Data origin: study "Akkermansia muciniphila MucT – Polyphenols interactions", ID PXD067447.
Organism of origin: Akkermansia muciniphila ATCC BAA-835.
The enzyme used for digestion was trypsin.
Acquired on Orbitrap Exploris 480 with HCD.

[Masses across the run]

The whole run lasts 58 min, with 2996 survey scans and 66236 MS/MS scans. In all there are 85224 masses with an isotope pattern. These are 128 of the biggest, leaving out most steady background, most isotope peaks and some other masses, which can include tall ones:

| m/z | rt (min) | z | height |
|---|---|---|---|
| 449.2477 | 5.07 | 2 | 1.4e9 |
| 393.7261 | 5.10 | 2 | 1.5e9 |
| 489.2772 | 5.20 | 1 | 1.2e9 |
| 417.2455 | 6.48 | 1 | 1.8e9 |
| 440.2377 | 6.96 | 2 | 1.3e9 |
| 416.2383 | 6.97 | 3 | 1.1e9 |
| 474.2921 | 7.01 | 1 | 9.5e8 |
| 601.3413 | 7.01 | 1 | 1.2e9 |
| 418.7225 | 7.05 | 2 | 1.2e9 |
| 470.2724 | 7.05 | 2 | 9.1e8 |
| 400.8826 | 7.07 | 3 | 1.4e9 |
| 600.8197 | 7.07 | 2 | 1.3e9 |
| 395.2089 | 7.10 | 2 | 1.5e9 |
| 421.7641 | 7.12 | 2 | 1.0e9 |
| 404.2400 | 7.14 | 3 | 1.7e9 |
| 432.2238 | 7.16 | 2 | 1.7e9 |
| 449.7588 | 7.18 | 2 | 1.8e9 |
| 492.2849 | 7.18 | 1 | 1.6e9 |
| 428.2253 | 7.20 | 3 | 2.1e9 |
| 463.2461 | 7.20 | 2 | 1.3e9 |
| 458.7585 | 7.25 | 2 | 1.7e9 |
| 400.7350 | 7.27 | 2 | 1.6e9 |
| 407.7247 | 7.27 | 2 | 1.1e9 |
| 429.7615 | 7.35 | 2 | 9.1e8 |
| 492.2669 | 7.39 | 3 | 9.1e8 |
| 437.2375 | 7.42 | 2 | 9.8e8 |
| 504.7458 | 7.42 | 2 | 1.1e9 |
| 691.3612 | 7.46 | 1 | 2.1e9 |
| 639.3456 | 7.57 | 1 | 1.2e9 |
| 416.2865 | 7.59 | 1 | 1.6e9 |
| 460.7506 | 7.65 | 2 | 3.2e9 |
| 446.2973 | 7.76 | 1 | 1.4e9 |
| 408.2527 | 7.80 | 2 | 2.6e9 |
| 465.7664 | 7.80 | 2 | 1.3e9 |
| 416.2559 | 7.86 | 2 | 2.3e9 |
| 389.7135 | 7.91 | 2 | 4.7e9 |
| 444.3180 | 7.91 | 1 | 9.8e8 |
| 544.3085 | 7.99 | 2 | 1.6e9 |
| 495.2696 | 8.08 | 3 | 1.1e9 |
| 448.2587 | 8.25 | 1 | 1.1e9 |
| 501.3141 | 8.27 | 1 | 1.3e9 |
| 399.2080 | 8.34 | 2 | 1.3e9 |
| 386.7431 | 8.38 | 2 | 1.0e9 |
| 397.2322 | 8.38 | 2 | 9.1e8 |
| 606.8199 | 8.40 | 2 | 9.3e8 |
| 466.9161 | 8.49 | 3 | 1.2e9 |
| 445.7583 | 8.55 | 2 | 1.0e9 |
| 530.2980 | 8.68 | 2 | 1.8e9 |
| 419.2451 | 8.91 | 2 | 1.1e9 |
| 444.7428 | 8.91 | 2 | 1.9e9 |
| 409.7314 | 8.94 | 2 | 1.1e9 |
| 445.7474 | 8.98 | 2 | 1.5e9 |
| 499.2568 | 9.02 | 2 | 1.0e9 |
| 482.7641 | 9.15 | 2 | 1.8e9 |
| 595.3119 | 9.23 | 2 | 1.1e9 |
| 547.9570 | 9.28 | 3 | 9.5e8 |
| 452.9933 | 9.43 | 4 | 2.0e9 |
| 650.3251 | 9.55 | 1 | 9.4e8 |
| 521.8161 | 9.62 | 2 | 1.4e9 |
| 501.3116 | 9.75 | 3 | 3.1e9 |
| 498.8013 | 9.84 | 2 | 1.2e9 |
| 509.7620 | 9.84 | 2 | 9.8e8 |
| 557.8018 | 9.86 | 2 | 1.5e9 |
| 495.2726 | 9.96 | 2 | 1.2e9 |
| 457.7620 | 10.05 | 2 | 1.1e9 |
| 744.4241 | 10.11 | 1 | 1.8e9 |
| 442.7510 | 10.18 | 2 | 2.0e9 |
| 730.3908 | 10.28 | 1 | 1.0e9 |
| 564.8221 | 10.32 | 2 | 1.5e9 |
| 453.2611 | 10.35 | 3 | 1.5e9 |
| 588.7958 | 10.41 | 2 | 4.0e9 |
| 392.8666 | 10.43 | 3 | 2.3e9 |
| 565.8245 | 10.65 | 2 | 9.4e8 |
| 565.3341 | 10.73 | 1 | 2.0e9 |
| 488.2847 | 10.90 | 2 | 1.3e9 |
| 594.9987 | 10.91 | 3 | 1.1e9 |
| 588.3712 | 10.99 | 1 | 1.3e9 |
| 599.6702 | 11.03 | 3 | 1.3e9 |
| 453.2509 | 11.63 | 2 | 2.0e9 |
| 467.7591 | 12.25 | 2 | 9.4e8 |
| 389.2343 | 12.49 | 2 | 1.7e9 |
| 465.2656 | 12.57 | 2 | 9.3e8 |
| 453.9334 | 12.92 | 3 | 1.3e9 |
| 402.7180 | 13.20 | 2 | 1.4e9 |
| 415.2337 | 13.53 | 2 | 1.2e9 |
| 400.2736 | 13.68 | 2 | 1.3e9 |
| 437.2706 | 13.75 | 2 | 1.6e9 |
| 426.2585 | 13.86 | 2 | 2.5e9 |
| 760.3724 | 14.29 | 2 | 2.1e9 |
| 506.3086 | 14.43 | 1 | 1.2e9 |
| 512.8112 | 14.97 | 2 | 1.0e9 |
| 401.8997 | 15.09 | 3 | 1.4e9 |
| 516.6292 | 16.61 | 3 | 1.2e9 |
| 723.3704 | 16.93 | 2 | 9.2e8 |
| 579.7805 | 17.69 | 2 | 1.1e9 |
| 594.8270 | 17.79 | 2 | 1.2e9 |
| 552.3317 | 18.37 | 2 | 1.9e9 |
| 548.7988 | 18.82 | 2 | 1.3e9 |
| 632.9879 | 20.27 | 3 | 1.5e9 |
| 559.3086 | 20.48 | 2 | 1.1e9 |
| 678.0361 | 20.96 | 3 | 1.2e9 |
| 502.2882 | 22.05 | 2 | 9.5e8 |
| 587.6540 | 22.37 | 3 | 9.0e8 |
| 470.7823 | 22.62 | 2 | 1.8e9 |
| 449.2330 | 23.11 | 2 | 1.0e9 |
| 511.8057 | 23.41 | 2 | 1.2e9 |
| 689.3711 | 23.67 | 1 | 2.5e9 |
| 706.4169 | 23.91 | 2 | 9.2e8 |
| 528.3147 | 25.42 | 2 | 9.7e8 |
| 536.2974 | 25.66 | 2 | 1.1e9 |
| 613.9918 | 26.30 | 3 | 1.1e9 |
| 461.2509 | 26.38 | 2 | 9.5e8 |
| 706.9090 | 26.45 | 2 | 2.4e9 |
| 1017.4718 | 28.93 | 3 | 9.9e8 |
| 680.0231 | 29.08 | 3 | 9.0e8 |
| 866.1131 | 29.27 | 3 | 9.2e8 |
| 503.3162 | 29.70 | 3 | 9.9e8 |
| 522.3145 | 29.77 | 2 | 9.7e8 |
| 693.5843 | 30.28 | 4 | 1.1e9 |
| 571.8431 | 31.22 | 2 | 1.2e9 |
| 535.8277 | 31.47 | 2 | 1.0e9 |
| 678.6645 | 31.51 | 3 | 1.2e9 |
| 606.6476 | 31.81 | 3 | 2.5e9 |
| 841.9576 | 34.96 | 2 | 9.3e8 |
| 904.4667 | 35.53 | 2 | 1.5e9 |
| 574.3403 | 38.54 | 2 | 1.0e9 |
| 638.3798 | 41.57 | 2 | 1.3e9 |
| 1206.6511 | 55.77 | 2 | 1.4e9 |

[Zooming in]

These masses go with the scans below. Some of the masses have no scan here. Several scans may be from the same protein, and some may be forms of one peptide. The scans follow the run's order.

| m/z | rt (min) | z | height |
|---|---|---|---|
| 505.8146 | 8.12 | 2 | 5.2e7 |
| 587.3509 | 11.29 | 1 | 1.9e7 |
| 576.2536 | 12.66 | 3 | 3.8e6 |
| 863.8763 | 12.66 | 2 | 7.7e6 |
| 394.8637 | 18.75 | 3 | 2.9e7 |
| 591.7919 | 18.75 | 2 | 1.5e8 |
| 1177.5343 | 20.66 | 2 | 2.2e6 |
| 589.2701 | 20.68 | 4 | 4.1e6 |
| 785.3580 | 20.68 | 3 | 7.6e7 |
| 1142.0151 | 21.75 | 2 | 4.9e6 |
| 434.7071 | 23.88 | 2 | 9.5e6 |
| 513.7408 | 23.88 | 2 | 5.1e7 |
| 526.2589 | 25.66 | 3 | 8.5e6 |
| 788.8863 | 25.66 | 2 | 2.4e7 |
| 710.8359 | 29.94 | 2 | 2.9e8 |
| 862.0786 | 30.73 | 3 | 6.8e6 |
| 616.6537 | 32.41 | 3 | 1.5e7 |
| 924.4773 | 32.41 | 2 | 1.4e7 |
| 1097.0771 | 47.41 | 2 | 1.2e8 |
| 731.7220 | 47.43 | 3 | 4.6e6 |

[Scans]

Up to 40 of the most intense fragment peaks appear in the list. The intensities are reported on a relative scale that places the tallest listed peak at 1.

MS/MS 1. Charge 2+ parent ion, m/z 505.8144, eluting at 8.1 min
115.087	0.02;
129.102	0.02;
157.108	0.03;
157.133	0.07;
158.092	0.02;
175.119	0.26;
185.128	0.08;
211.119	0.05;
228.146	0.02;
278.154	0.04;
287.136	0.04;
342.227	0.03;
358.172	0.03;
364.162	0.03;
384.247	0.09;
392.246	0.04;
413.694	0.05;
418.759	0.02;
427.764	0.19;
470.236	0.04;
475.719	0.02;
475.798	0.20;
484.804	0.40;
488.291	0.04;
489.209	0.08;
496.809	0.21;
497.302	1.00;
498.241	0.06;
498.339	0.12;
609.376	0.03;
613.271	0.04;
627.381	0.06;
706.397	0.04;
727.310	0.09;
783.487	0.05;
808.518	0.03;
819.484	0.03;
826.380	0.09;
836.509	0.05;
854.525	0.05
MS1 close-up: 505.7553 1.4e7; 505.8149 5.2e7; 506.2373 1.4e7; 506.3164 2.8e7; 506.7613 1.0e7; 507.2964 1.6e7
Plausible peptides:
* ARREPIIR - 99%
Source protein: Bifunctional purine biosynthesis protein PurH (purH, B2URE6)
Identified fragments:
157.108	y1-H2O
158.092	y1-NH3
175.119	y1
211.119	b2-NH3
228.146	b2
384.247	b3
392.246	y6(2+)
418.759	b7(2+)
496.809	parent-H2O(2+)
497.302	parent-NH3(2+)
498.339	y4
609.376	y5-H2O
627.381	y5
706.397	b6-NH3
783.487	y6
808.518	a7
819.484	b7-NH3
836.509	b7
Further peaks fit a co-eluting peptide: ALVNDHGER, 2+, precursor 505.75. Ions: b2 185.128, y4 498.241, y5 613.271, y6 727.310, y7 826.380

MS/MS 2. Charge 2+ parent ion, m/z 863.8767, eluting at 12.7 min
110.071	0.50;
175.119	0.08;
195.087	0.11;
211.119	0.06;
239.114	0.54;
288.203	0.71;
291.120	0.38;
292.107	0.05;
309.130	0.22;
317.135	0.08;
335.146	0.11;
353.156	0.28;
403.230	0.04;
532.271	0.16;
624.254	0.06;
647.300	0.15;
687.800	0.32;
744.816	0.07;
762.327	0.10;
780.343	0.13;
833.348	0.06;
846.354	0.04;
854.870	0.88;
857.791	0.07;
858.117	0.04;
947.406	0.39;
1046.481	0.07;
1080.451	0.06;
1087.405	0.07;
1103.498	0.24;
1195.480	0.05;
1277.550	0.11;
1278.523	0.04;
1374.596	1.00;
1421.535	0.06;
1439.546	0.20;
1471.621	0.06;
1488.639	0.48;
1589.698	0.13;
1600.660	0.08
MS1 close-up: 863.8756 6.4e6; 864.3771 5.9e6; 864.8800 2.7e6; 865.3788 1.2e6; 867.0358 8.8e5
Plausible peptides:
* HTNPC(+71.04)GVGQDDEDLR - 90%
Source protein: Bifunctional purine biosynthesis protein PurH (purH, B2URE6)
Identified fragments:
110.071	imm(H)
175.119	y1
211.119	a2
239.114	b2
288.203	y2
335.146	b3-H2O
353.156	b3
403.230	y3
532.271	y4
624.254	b5
647.300	y5
687.800	y12(2+)
744.816	y13(2+)
762.327	y6
780.343	b7
854.870	parent-H2O(2+)
947.406	y8
1046.481	y9
1080.451	b10
1103.498	y10
1195.480	b11
1277.550	y11
1374.596	y12
1421.535	b13-H2O
1439.546	b13
1471.621	y13-NH3
1488.639	y13
1589.698	y14

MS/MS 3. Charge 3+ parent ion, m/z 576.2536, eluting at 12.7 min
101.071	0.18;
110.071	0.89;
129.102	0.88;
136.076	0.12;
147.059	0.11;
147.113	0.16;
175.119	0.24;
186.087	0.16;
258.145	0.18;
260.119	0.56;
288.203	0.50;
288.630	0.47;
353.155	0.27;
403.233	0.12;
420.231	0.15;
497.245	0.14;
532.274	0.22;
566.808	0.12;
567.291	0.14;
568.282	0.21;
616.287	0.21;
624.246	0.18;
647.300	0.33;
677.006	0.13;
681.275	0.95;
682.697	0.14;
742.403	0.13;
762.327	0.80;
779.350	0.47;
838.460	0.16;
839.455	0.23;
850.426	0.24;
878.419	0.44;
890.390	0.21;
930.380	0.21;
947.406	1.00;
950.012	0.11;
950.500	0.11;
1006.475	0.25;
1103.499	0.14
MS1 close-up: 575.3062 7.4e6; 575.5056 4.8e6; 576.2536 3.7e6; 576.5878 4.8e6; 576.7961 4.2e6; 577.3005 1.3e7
The same neutral mass as scan 2, in a different charge state and at about the same time. The peaks in common include that scan's y1, y2, y3, y4, y5, y6, y8 and y10.
Plausible peptides:
* HTNPC(+71.04)GVGQDDEDLR - 75%
Source protein: Bifunctional purine biosynthesis protein PurH (purH, B2URE6), if the peptide is right
Identified fragments:
101.071	imm(Q)
110.071	imm(H)
175.119	y1
186.087	internal-GQ
288.203	y2
353.155	b3
403.233	y3
532.274	y4
624.246	b5
647.300	y5
681.275	b6
762.327	y6
890.390	y7
930.380	y8-NH3
947.406	y8
1103.499	y10

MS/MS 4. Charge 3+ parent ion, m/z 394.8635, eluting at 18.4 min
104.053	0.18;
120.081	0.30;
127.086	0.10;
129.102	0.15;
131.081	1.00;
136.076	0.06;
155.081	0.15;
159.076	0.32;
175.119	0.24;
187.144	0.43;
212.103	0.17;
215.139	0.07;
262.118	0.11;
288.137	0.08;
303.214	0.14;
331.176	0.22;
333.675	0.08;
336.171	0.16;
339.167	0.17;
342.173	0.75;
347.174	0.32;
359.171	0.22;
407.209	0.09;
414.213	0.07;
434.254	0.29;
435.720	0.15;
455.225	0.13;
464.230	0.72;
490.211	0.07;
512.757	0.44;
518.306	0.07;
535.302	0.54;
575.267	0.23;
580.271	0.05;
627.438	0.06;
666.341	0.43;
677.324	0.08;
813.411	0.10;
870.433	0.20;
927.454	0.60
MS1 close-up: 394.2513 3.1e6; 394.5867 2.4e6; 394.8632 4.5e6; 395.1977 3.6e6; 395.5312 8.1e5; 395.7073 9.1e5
Plausible peptides:
* SAPGGFMTMKR - 99%
Source protein: Bifunctional purine biosynthesis protein PurH (purH, B2URE6)
Identified fragments:
104.053	imm(M)
120.081	imm(F)
127.086	internal-PG-CO
131.081	a2
155.081	internal-PG
159.076	b2
175.119	y1
212.103	internal-PGG
262.118	internal-GGF
303.214	y2
333.675	y5(2+)
342.173	y9(3+)
359.171	internal-PGGF
407.209	y6(2+)
434.254	y3
435.720	y7(2+)
455.225	y8-H2O(2+)
464.230	y8(2+)
490.211	internal-PGGFM
512.757	y9(2+)
535.302	y4
666.341	y5
813.411	y6
870.433	y7
927.454	y8

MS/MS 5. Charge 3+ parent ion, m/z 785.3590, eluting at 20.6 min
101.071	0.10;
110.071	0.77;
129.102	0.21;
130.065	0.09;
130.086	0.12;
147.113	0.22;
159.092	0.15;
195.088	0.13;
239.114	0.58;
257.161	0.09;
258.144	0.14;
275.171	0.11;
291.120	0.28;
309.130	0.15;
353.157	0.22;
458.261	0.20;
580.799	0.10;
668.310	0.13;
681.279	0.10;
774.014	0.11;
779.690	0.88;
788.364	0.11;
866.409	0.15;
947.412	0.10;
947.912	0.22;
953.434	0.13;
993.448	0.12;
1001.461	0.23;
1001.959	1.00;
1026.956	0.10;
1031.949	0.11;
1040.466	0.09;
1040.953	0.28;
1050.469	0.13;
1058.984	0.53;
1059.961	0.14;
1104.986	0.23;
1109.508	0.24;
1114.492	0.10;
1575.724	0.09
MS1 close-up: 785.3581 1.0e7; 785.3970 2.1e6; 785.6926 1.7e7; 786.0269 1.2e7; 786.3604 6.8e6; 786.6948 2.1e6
Plausible peptides:
* HTNPC(+71.04)GVGQDDEDLRNAWQK - 40%
Source protein: Bifunctional purine biosynthesis protein PurH (purH, B2URE6), if the peptide is right
Identified fragments:
101.071	imm(Q)
110.071	imm(H)
129.102	y1-H2O
130.086	y1-NH3
147.113	y1
159.092	imm(W)
239.114	b2
257.161	y2-H2O
258.144	y2-NH3
275.171	y2
353.157	b3
458.261	y7(2+)
681.279	b6
947.412	b17(2+)
1001.461	y17(2+)

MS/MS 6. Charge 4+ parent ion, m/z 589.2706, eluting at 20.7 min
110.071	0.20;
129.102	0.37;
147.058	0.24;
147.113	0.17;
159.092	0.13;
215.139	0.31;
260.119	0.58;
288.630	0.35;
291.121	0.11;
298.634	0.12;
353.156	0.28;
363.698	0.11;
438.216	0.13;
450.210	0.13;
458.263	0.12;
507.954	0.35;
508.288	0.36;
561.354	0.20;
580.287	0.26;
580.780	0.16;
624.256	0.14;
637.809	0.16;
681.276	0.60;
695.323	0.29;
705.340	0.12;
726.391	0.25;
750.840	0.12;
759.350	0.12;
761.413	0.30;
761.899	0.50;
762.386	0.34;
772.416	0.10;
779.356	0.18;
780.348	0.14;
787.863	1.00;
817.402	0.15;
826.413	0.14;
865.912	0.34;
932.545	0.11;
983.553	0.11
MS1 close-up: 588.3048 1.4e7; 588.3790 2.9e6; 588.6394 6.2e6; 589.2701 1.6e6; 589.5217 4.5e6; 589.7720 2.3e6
Compared with scan 2, this peptide measures about 627.31 Da heavier. The peaks in common include scan 2's b3, b5 and b7.
Plausible peptides:
* HTNPC(+71.04)GVGQDDEDLRNAWQK - 90%
Source protein: Bifunctional purine biosynthesis protein PurH (purH, B2URE6)
Identified fragments:
110.071	imm(H)
129.102	y1-H2O
147.113	y1
159.092	imm(W)
353.156	b3
450.210	b4
458.263	y7(2+)
624.256	b5
637.809	y10(2+)
681.276	b6
695.323	y11(2+)
750.840	y12-NH3(2+)
759.350	y12(2+)
779.356	y13-NH3(2+)
780.348	b7
787.863	y13(2+)
865.912	y15(2+)

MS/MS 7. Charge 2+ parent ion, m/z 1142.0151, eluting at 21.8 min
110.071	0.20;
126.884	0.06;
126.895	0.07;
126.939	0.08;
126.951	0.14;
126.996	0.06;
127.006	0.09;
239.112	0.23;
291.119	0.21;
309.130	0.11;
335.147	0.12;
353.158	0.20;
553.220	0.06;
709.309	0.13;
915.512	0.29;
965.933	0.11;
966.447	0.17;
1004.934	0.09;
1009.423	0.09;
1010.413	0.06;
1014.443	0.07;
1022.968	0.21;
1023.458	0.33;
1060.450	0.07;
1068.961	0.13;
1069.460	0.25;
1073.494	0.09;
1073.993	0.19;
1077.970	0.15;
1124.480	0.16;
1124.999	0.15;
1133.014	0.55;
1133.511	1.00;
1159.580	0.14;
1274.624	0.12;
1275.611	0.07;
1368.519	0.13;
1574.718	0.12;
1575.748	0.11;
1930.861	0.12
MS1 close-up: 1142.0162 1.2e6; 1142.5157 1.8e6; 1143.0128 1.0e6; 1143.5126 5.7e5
Relative to scan 6, this peptide measures about 71.04 Da lighter. Shared peaks include that scan's b3. Moved by the same mass: scan 6's b5 to 553.220, b7 to 709.309.
Plausible peptides:
* HTNPCGVGQDDEDLRNAWQK - 99%
Source protein: Bifunctional purine biosynthesis protein PurH (purH, B2URE6)
Identified fragments:
110.071	imm(H)
239.112	b2
335.147	b3-H2O
353.158	b3
553.220	b5
709.309	b7
915.512	y7
965.933	y17(2+)
1004.934	b18(2+)
1009.423	b10
1014.443	y18-NH3(2+)
1022.968	y18(2+)
1060.450	b19-NH3(2+)
1068.961	b19(2+)
1069.460	b19(2+) isotope
1073.494	y19(2+)
1073.993	y19(2+) isotope
1133.014	parent-H2O(2+)
1133.511	parent-NH3(2+)
1159.580	y9
1274.624	y10
1368.519	b13
1574.718	y13
1930.861	y17

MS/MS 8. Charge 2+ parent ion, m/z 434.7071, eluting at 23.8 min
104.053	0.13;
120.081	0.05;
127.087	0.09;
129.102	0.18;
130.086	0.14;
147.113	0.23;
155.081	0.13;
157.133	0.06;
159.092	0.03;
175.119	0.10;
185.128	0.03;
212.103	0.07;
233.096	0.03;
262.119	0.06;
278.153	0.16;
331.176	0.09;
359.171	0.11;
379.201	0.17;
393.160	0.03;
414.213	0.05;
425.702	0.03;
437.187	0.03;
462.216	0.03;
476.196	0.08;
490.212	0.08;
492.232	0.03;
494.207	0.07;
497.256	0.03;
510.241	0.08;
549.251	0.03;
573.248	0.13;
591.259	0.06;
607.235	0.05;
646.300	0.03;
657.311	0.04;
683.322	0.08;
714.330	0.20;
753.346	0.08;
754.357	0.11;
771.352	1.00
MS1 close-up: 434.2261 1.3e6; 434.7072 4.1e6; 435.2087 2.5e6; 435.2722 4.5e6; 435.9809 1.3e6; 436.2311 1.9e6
Plausible peptides:
* PGGFMTMK - 99%
Source protein: Bifunctional purine biosynthesis protein PurH (purH, B2URE6)
Identified fragments:
104.053	imm(M)
120.081	imm(F)
127.087	a2
129.102	y1-H2O
130.086	y1-NH3
147.113	y1
155.081	b2
212.103	b3
233.096	internal-MT
262.119	internal-GGF
278.153	y2
331.176	a4
359.171	b4
379.201	y3
393.160	internal-GGFM
425.702	parent-H2O(2+)
437.187	internal-GFMT
462.216	a5
490.212	b5
492.232	y4-H2O
510.241	y4
573.248	b6-H2O
591.259	b6
657.311	y5
714.330	y6
753.346	y7-H2O
771.352	y7

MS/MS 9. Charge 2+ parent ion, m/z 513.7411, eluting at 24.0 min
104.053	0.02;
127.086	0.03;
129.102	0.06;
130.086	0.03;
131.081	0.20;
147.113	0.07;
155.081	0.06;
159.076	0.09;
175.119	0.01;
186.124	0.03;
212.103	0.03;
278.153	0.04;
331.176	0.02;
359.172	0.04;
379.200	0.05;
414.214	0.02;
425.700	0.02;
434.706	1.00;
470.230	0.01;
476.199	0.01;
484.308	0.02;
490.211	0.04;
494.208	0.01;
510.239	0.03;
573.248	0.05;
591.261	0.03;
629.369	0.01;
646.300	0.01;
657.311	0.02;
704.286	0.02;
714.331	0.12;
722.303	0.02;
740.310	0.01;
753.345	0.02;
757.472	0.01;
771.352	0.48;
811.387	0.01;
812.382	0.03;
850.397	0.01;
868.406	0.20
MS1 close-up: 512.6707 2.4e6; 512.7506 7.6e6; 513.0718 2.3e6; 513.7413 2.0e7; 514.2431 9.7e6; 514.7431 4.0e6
Compared with scan 4, the neutral mass is about 156.10 Da lighter. Shared peaks include scan 4's b2. Shifted by that mass: that scan's y2 to 147.113 (y1 here), y3 to 278.153 (y2 here), y4 to 379.200 (y3 here), y5 to 510.239 (y4 here), y6 to 657.311 (y5 here).
Plausible peptides:
* SAPGGFMTMK - 99%
Source protein: Bifunctional purine biosynthesis protein PurH (purH, B2URE6)
Identified fragments:
104.053	imm(M)
127.086	internal-PG-CO
129.102	y1-H2O
130.086	y1-NH3
131.081	a2
147.113	y1
155.081	internal-PG
159.076	b2
212.103	internal-PGG
278.153	y2
359.172	internal-PGGF
379.200	y3
425.700	y8-H2O(2+)
434.706	y8(2+)
470.230	y9(2+)
490.211	internal-PGGFM
510.239	y4
591.261	internal-PGGFMT
657.311	y5
714.331	y6
753.345	y7-H2O
771.352	y7
850.397	y8-H2O
868.406	y8

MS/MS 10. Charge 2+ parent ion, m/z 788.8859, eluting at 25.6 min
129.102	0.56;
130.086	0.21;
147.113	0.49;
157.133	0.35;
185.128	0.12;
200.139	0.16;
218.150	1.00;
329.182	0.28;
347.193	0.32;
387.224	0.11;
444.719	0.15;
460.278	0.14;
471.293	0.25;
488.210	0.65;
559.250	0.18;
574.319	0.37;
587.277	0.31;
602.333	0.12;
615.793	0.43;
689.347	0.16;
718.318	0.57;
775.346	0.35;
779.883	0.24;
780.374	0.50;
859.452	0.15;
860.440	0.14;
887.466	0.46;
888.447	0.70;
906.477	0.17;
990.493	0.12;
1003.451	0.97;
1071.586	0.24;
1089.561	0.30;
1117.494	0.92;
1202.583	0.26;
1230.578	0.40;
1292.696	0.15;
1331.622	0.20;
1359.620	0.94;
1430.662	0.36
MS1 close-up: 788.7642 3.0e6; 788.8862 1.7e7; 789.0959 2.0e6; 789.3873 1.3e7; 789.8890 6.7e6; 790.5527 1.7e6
Plausible peptides:
* RDTDVMGLDNLEAK - 99%
Source protein: Bifunctional purine biosynthesis protein PurH (purH, B2URE6)
Identified fragments:
129.102	y1-H2O
130.086	y1-NH3
147.113	y1
200.139	y2-H2O
218.150	y2
329.182	y3-H2O
347.193	y3
444.719	b8(2+)
460.278	y4
488.210	b4
559.250	b10(2+)
574.319	y5
587.277	b5
615.793	b11(2+)
689.347	y6
718.318	b6
775.346	b7
779.883	parent-H2O(2+)
780.374	parent-NH3(2+)
859.452	y8
990.493	y9
1003.451	b9
1089.561	y10
1117.494	b10
1202.583	a11
1230.578	b11
1331.622	a12
1359.620	b12
1430.662	b13

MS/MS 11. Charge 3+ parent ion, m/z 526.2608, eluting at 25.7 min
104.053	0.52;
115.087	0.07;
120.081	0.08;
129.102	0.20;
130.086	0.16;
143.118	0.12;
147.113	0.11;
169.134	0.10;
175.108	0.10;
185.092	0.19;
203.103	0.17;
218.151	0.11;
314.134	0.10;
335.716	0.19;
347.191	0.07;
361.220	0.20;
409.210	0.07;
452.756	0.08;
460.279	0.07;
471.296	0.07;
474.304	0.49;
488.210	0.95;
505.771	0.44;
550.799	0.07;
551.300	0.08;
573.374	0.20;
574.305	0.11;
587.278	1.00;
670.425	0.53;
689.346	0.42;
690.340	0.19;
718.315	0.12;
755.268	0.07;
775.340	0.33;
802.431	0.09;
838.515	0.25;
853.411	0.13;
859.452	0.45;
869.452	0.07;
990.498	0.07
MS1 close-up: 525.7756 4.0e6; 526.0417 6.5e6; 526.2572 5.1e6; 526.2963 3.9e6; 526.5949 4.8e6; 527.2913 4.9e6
Same neutral mass as scan 10, in a different charge state and at about the same time. The peaks in common include scan 10's b7, y1, y2, y3, y4, y6, y8 and y9.
Plausible peptides:
* RDTDVMGLDNLEAK - 99%
Source protein: Bifunctional purine biosynthesis protein PurH (purH, B2URE6)
Identified fragments:
104.053	imm(M)
129.102	y1-H2O
130.086	y1-NH3
147.113	y1
218.151	y2
347.191	y3
460.279	y4
488.210	b4
587.278	b5
689.346	y6
718.315	b6
775.340	b7
802.431	y7
859.452	y8
990.498	y9
Further peaks fit a co-eluting peptide: TTEPYGKKNPFPAPVLSVR, 4+, precursor 526.04. Ions: b2 203.103, y3 361.220, y4 474.304, y5 573.374, y6 670.425, y8 838.515

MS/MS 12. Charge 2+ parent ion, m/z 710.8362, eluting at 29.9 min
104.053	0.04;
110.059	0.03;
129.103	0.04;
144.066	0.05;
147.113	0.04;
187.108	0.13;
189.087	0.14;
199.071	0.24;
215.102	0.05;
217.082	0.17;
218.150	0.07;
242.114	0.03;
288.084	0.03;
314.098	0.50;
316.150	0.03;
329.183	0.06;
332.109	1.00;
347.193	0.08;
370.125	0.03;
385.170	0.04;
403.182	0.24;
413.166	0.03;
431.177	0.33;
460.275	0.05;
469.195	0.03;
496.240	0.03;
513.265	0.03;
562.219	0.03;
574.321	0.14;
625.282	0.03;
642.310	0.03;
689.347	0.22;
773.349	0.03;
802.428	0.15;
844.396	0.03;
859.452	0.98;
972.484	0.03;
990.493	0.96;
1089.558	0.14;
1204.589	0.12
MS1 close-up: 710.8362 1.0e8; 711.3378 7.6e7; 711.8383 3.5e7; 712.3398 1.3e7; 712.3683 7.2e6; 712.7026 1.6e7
Compared with scan 10, this peptide measures about 156.10 Da lighter. The peaks in common include that scan's y2, y3, y4, y5, y6, y8, y9 and y10. Shifted by that mass: scan 10's b4 to 332.109 (b3 here), b5 to 431.177 (b4 here), b6 to 562.219 (b5 here).
Plausible peptides:
* DTDVMGLDNLEAK - 99%
Source protein: Bifunctional purine biosynthesis protein PurH (purH, B2URE6)
Identified fragments:
104.053	imm(M)
129.103	y1-H2O
147.113	y1
187.108	internal-DV-CO
189.087	a2
199.071	b2-H2O
215.102	internal-DV
217.082	b2
218.150	y2
314.098	b3-H2O
316.150	internal-TDV
329.183	y3-H2O
332.109	b3
347.193	y3
403.182	a4
413.166	b4-H2O
431.177	b4
460.275	y4
562.219	b5
574.321	y5
689.347	y6
802.428	y7
859.452	y8
972.484	y9-H2O
990.493	y9
1089.558	y10
1204.589	y11

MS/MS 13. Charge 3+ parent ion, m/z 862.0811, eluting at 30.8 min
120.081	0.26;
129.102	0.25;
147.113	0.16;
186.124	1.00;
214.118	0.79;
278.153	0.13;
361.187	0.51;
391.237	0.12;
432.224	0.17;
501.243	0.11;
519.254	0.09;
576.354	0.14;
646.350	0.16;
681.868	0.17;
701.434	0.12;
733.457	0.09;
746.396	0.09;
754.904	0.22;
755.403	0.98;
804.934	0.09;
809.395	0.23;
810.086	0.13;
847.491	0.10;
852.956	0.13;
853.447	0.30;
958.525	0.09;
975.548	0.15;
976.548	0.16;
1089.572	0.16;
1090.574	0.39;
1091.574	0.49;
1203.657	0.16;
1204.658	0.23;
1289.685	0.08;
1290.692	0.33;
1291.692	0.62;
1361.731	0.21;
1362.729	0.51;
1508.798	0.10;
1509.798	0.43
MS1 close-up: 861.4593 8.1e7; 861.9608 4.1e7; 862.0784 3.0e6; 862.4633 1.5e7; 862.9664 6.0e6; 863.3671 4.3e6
Plausible peptides:
* SAPGGFMTMKRDTDVMGLDNLEAK - 60%
Source protein: Bifunctional purine biosynthesis protein PurH (purH, B2URE6), if the peptide is right
Identified fragments:
120.081	imm(F)
129.102	y1-H2O
147.113	y1
1089.572	y10
Further peaks fit a co-eluting peptide: NVFASIDQNGVGKLMK, 2+, precursor 860.96. Ions: b2 214.118, y2 278.153, b3 361.187, y3 391.237, b4 432.224, b5 519.254, y5 576.354, y12 1289.685

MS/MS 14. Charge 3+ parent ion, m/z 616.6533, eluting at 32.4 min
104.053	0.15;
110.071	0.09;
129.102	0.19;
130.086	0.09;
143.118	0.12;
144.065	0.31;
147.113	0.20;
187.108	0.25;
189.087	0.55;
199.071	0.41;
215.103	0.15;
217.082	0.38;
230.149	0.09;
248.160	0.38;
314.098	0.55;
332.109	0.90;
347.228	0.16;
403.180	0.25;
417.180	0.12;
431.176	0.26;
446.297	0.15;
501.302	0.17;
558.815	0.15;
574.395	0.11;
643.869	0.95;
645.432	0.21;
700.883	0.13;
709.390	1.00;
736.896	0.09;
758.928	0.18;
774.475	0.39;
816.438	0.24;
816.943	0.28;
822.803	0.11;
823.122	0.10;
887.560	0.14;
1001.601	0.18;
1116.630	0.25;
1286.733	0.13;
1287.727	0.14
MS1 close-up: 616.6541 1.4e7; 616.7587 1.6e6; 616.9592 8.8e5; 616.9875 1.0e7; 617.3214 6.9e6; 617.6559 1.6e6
Compared with scan 12, the neutral mass is about 427.28 Da heavier. Recurring here: scan 12's b2, b3, b4 and y1. Moved by the same mass: that scan's y2 to 645.432 (y6 here), y3 to 774.475 (y7 here), y4 to 887.560 (y8 here), y5 to 1001.601 (y9 here), y6 to 1116.630 (y10 here).
Plausible peptides:
* DTDVMGLDNLEAKVVTK - 99%
Source protein: Bifunctional purine biosynthesis protein PurH (purH, B2URE6)
Identified fragments:
104.053	imm(M)
129.102	y1-H2O
130.086	y1-NH3
147.113	y1
187.108	internal-DV-CO
189.087	a2
199.071	b2-H2O
215.103	internal-DV
217.082	b2
230.149	y2-H2O
248.160	y2
314.098	b3-H2O
332.109	b3
347.228	y3
403.180	a4
417.180	internal-MGLD
431.176	b4
446.297	y4
501.302	y9(2+)
558.815	y10(2+)
574.395	y5
643.869	y12(2+)
645.432	y6
700.883	y13-NH3(2+)
709.390	y13(2+)
758.928	y14(2+)
774.475	y7
816.438	y15(2+)
816.943	y15(2+) isotope
887.560	y8
1001.601	y9
1116.630	y10
1286.733	y12
1287.727	y12 isotope

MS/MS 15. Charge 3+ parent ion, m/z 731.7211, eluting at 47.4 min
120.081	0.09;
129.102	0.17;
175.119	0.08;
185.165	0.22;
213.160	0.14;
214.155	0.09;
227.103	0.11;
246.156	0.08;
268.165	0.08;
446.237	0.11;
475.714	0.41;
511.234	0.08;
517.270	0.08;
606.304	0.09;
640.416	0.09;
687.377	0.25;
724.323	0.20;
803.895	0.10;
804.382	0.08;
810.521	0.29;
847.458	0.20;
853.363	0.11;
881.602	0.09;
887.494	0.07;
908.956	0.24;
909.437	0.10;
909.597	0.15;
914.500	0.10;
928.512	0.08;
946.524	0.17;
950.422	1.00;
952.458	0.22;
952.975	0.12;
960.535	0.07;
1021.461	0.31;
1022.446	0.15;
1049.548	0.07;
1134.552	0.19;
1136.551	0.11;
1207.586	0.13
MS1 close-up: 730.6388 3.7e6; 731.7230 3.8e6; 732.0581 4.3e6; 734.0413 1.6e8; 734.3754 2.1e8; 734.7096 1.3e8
Plausible peptides:
* VLSAIFTDVIIAPEYDAEAR - 99%
Source protein: Bifunctional purine biosynthesis protein PurH (purH, B2URE6)
Identified fragments:
120.081	imm(F)
175.119	y1
185.165	a2
213.160	b2
227.103	internal-PE
246.156	y2
446.237	y4
475.714	y8(2+)
511.234	y9(2+)
724.323	y6
847.458	b8
853.363	y7
928.512	b9-H2O
946.524	b9
950.422	y8
1021.461	y9
1134.552	y10
Further peaks fit a co-eluting peptide: RIVITGIGVISPLGNDLASTWEAMKAGR, 4+, precursor 732.16. Ions: b6 640.416, b8 810.521, y10 1136.551, y11 1207.586

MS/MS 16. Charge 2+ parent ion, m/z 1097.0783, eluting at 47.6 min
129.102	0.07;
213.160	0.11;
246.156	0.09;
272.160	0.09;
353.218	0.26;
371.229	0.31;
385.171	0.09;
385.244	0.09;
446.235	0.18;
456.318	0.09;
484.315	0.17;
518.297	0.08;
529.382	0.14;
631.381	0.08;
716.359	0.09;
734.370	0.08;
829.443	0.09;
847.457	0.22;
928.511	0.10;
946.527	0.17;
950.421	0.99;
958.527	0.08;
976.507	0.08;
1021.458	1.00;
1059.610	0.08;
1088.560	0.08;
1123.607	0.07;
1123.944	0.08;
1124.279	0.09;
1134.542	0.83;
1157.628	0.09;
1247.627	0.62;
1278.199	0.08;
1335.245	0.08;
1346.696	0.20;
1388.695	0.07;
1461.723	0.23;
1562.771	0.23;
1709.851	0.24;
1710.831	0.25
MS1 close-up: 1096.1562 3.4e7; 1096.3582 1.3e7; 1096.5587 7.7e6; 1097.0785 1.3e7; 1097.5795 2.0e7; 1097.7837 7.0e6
The same neutral mass as scan 15, in a different charge state and at about the same time. Shared peaks include that scan's b2, b8, b9, y2, y4, y8, y9 and y10.
Plausible peptides:
* VLSAIFTDVIIAPEYDAEAR - 99%
Source protein: Bifunctional purine biosynthesis protein PurH (purH, B2URE6)
Identified fragments:
213.160	b2
246.156	y2
272.160	internal-LSA
353.218	b4-H2O
371.229	b4
385.244	internal-LSAI
446.235	y4
456.318	a5
484.315	b5
631.381	b6
829.443	b8-H2O
847.457	b8
928.511	b9-H2O
946.527	b9
950.421	y8
1021.458	y9
1059.610	b10
1088.560	parent-NH3(2+)
1134.542	y10
1247.627	y11
1346.696	y12
1461.723	y13
1562.771	y14
1709.851	y15

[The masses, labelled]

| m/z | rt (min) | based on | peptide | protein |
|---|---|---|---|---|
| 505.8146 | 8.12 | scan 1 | ARREPIIR | purH |
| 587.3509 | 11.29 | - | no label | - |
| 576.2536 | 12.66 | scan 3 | HTNPC(+71.04)GVGQDDEDLR (uncertain) | purH, if the peptide is right |
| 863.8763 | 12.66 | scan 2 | HTNPC(+71.04)GVGQDDEDLR | purH |
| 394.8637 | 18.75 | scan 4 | SAPGGFMTMKR | purH |
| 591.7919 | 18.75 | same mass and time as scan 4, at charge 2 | SAPGGFMTMKR | purH |
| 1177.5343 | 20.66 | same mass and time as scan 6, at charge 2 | HTNPC(+71.04)GVGQDDEDLRNAWQK | purH |
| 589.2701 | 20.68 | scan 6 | HTNPC(+71.04)GVGQDDEDLRNAWQK | purH |
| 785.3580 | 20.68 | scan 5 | HTNPC(+71.04)GVGQDDEDLRNAWQK (only a guess) | purH, if the peptide is right |
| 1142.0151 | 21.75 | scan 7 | HTNPCGVGQDDEDLRNAWQK | purH |
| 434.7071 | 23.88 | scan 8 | PGGFMTMK | purH |
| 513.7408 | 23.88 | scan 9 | SAPGGFMTMK | purH |
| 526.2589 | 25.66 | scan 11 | RDTDVMGLDNLEAK | purH |
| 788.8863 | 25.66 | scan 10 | RDTDVMGLDNLEAK | purH |
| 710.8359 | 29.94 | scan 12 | DTDVMGLDNLEAK | purH |
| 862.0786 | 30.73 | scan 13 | SAPGGFMTMKRDTDVMGLDNLEAK (uncertain) | purH, if the peptide is right |
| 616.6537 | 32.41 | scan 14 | DTDVMGLDNLEAKVVTK | purH |
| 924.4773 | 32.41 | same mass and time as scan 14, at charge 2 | DTDVMGLDNLEAKVVTK | purH |
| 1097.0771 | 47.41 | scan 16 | VLSAIFTDVIIAPEYDAEAR | purH |
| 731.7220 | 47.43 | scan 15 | VLSAIFTDVIIAPEYDAEAR | purH |

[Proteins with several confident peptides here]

- Scans 1, 2, 4, 6, 7, 8, 9, 10, 11, 12, 14, 15 and 16: 10 peptides of Bifunctional purine biosynthesis protein PurH (purH, B2URE6). These scans cover residues 270-289, 316-335 and 357-392 of its 515 residues. Scans 3, 5 and 13 may belong here too.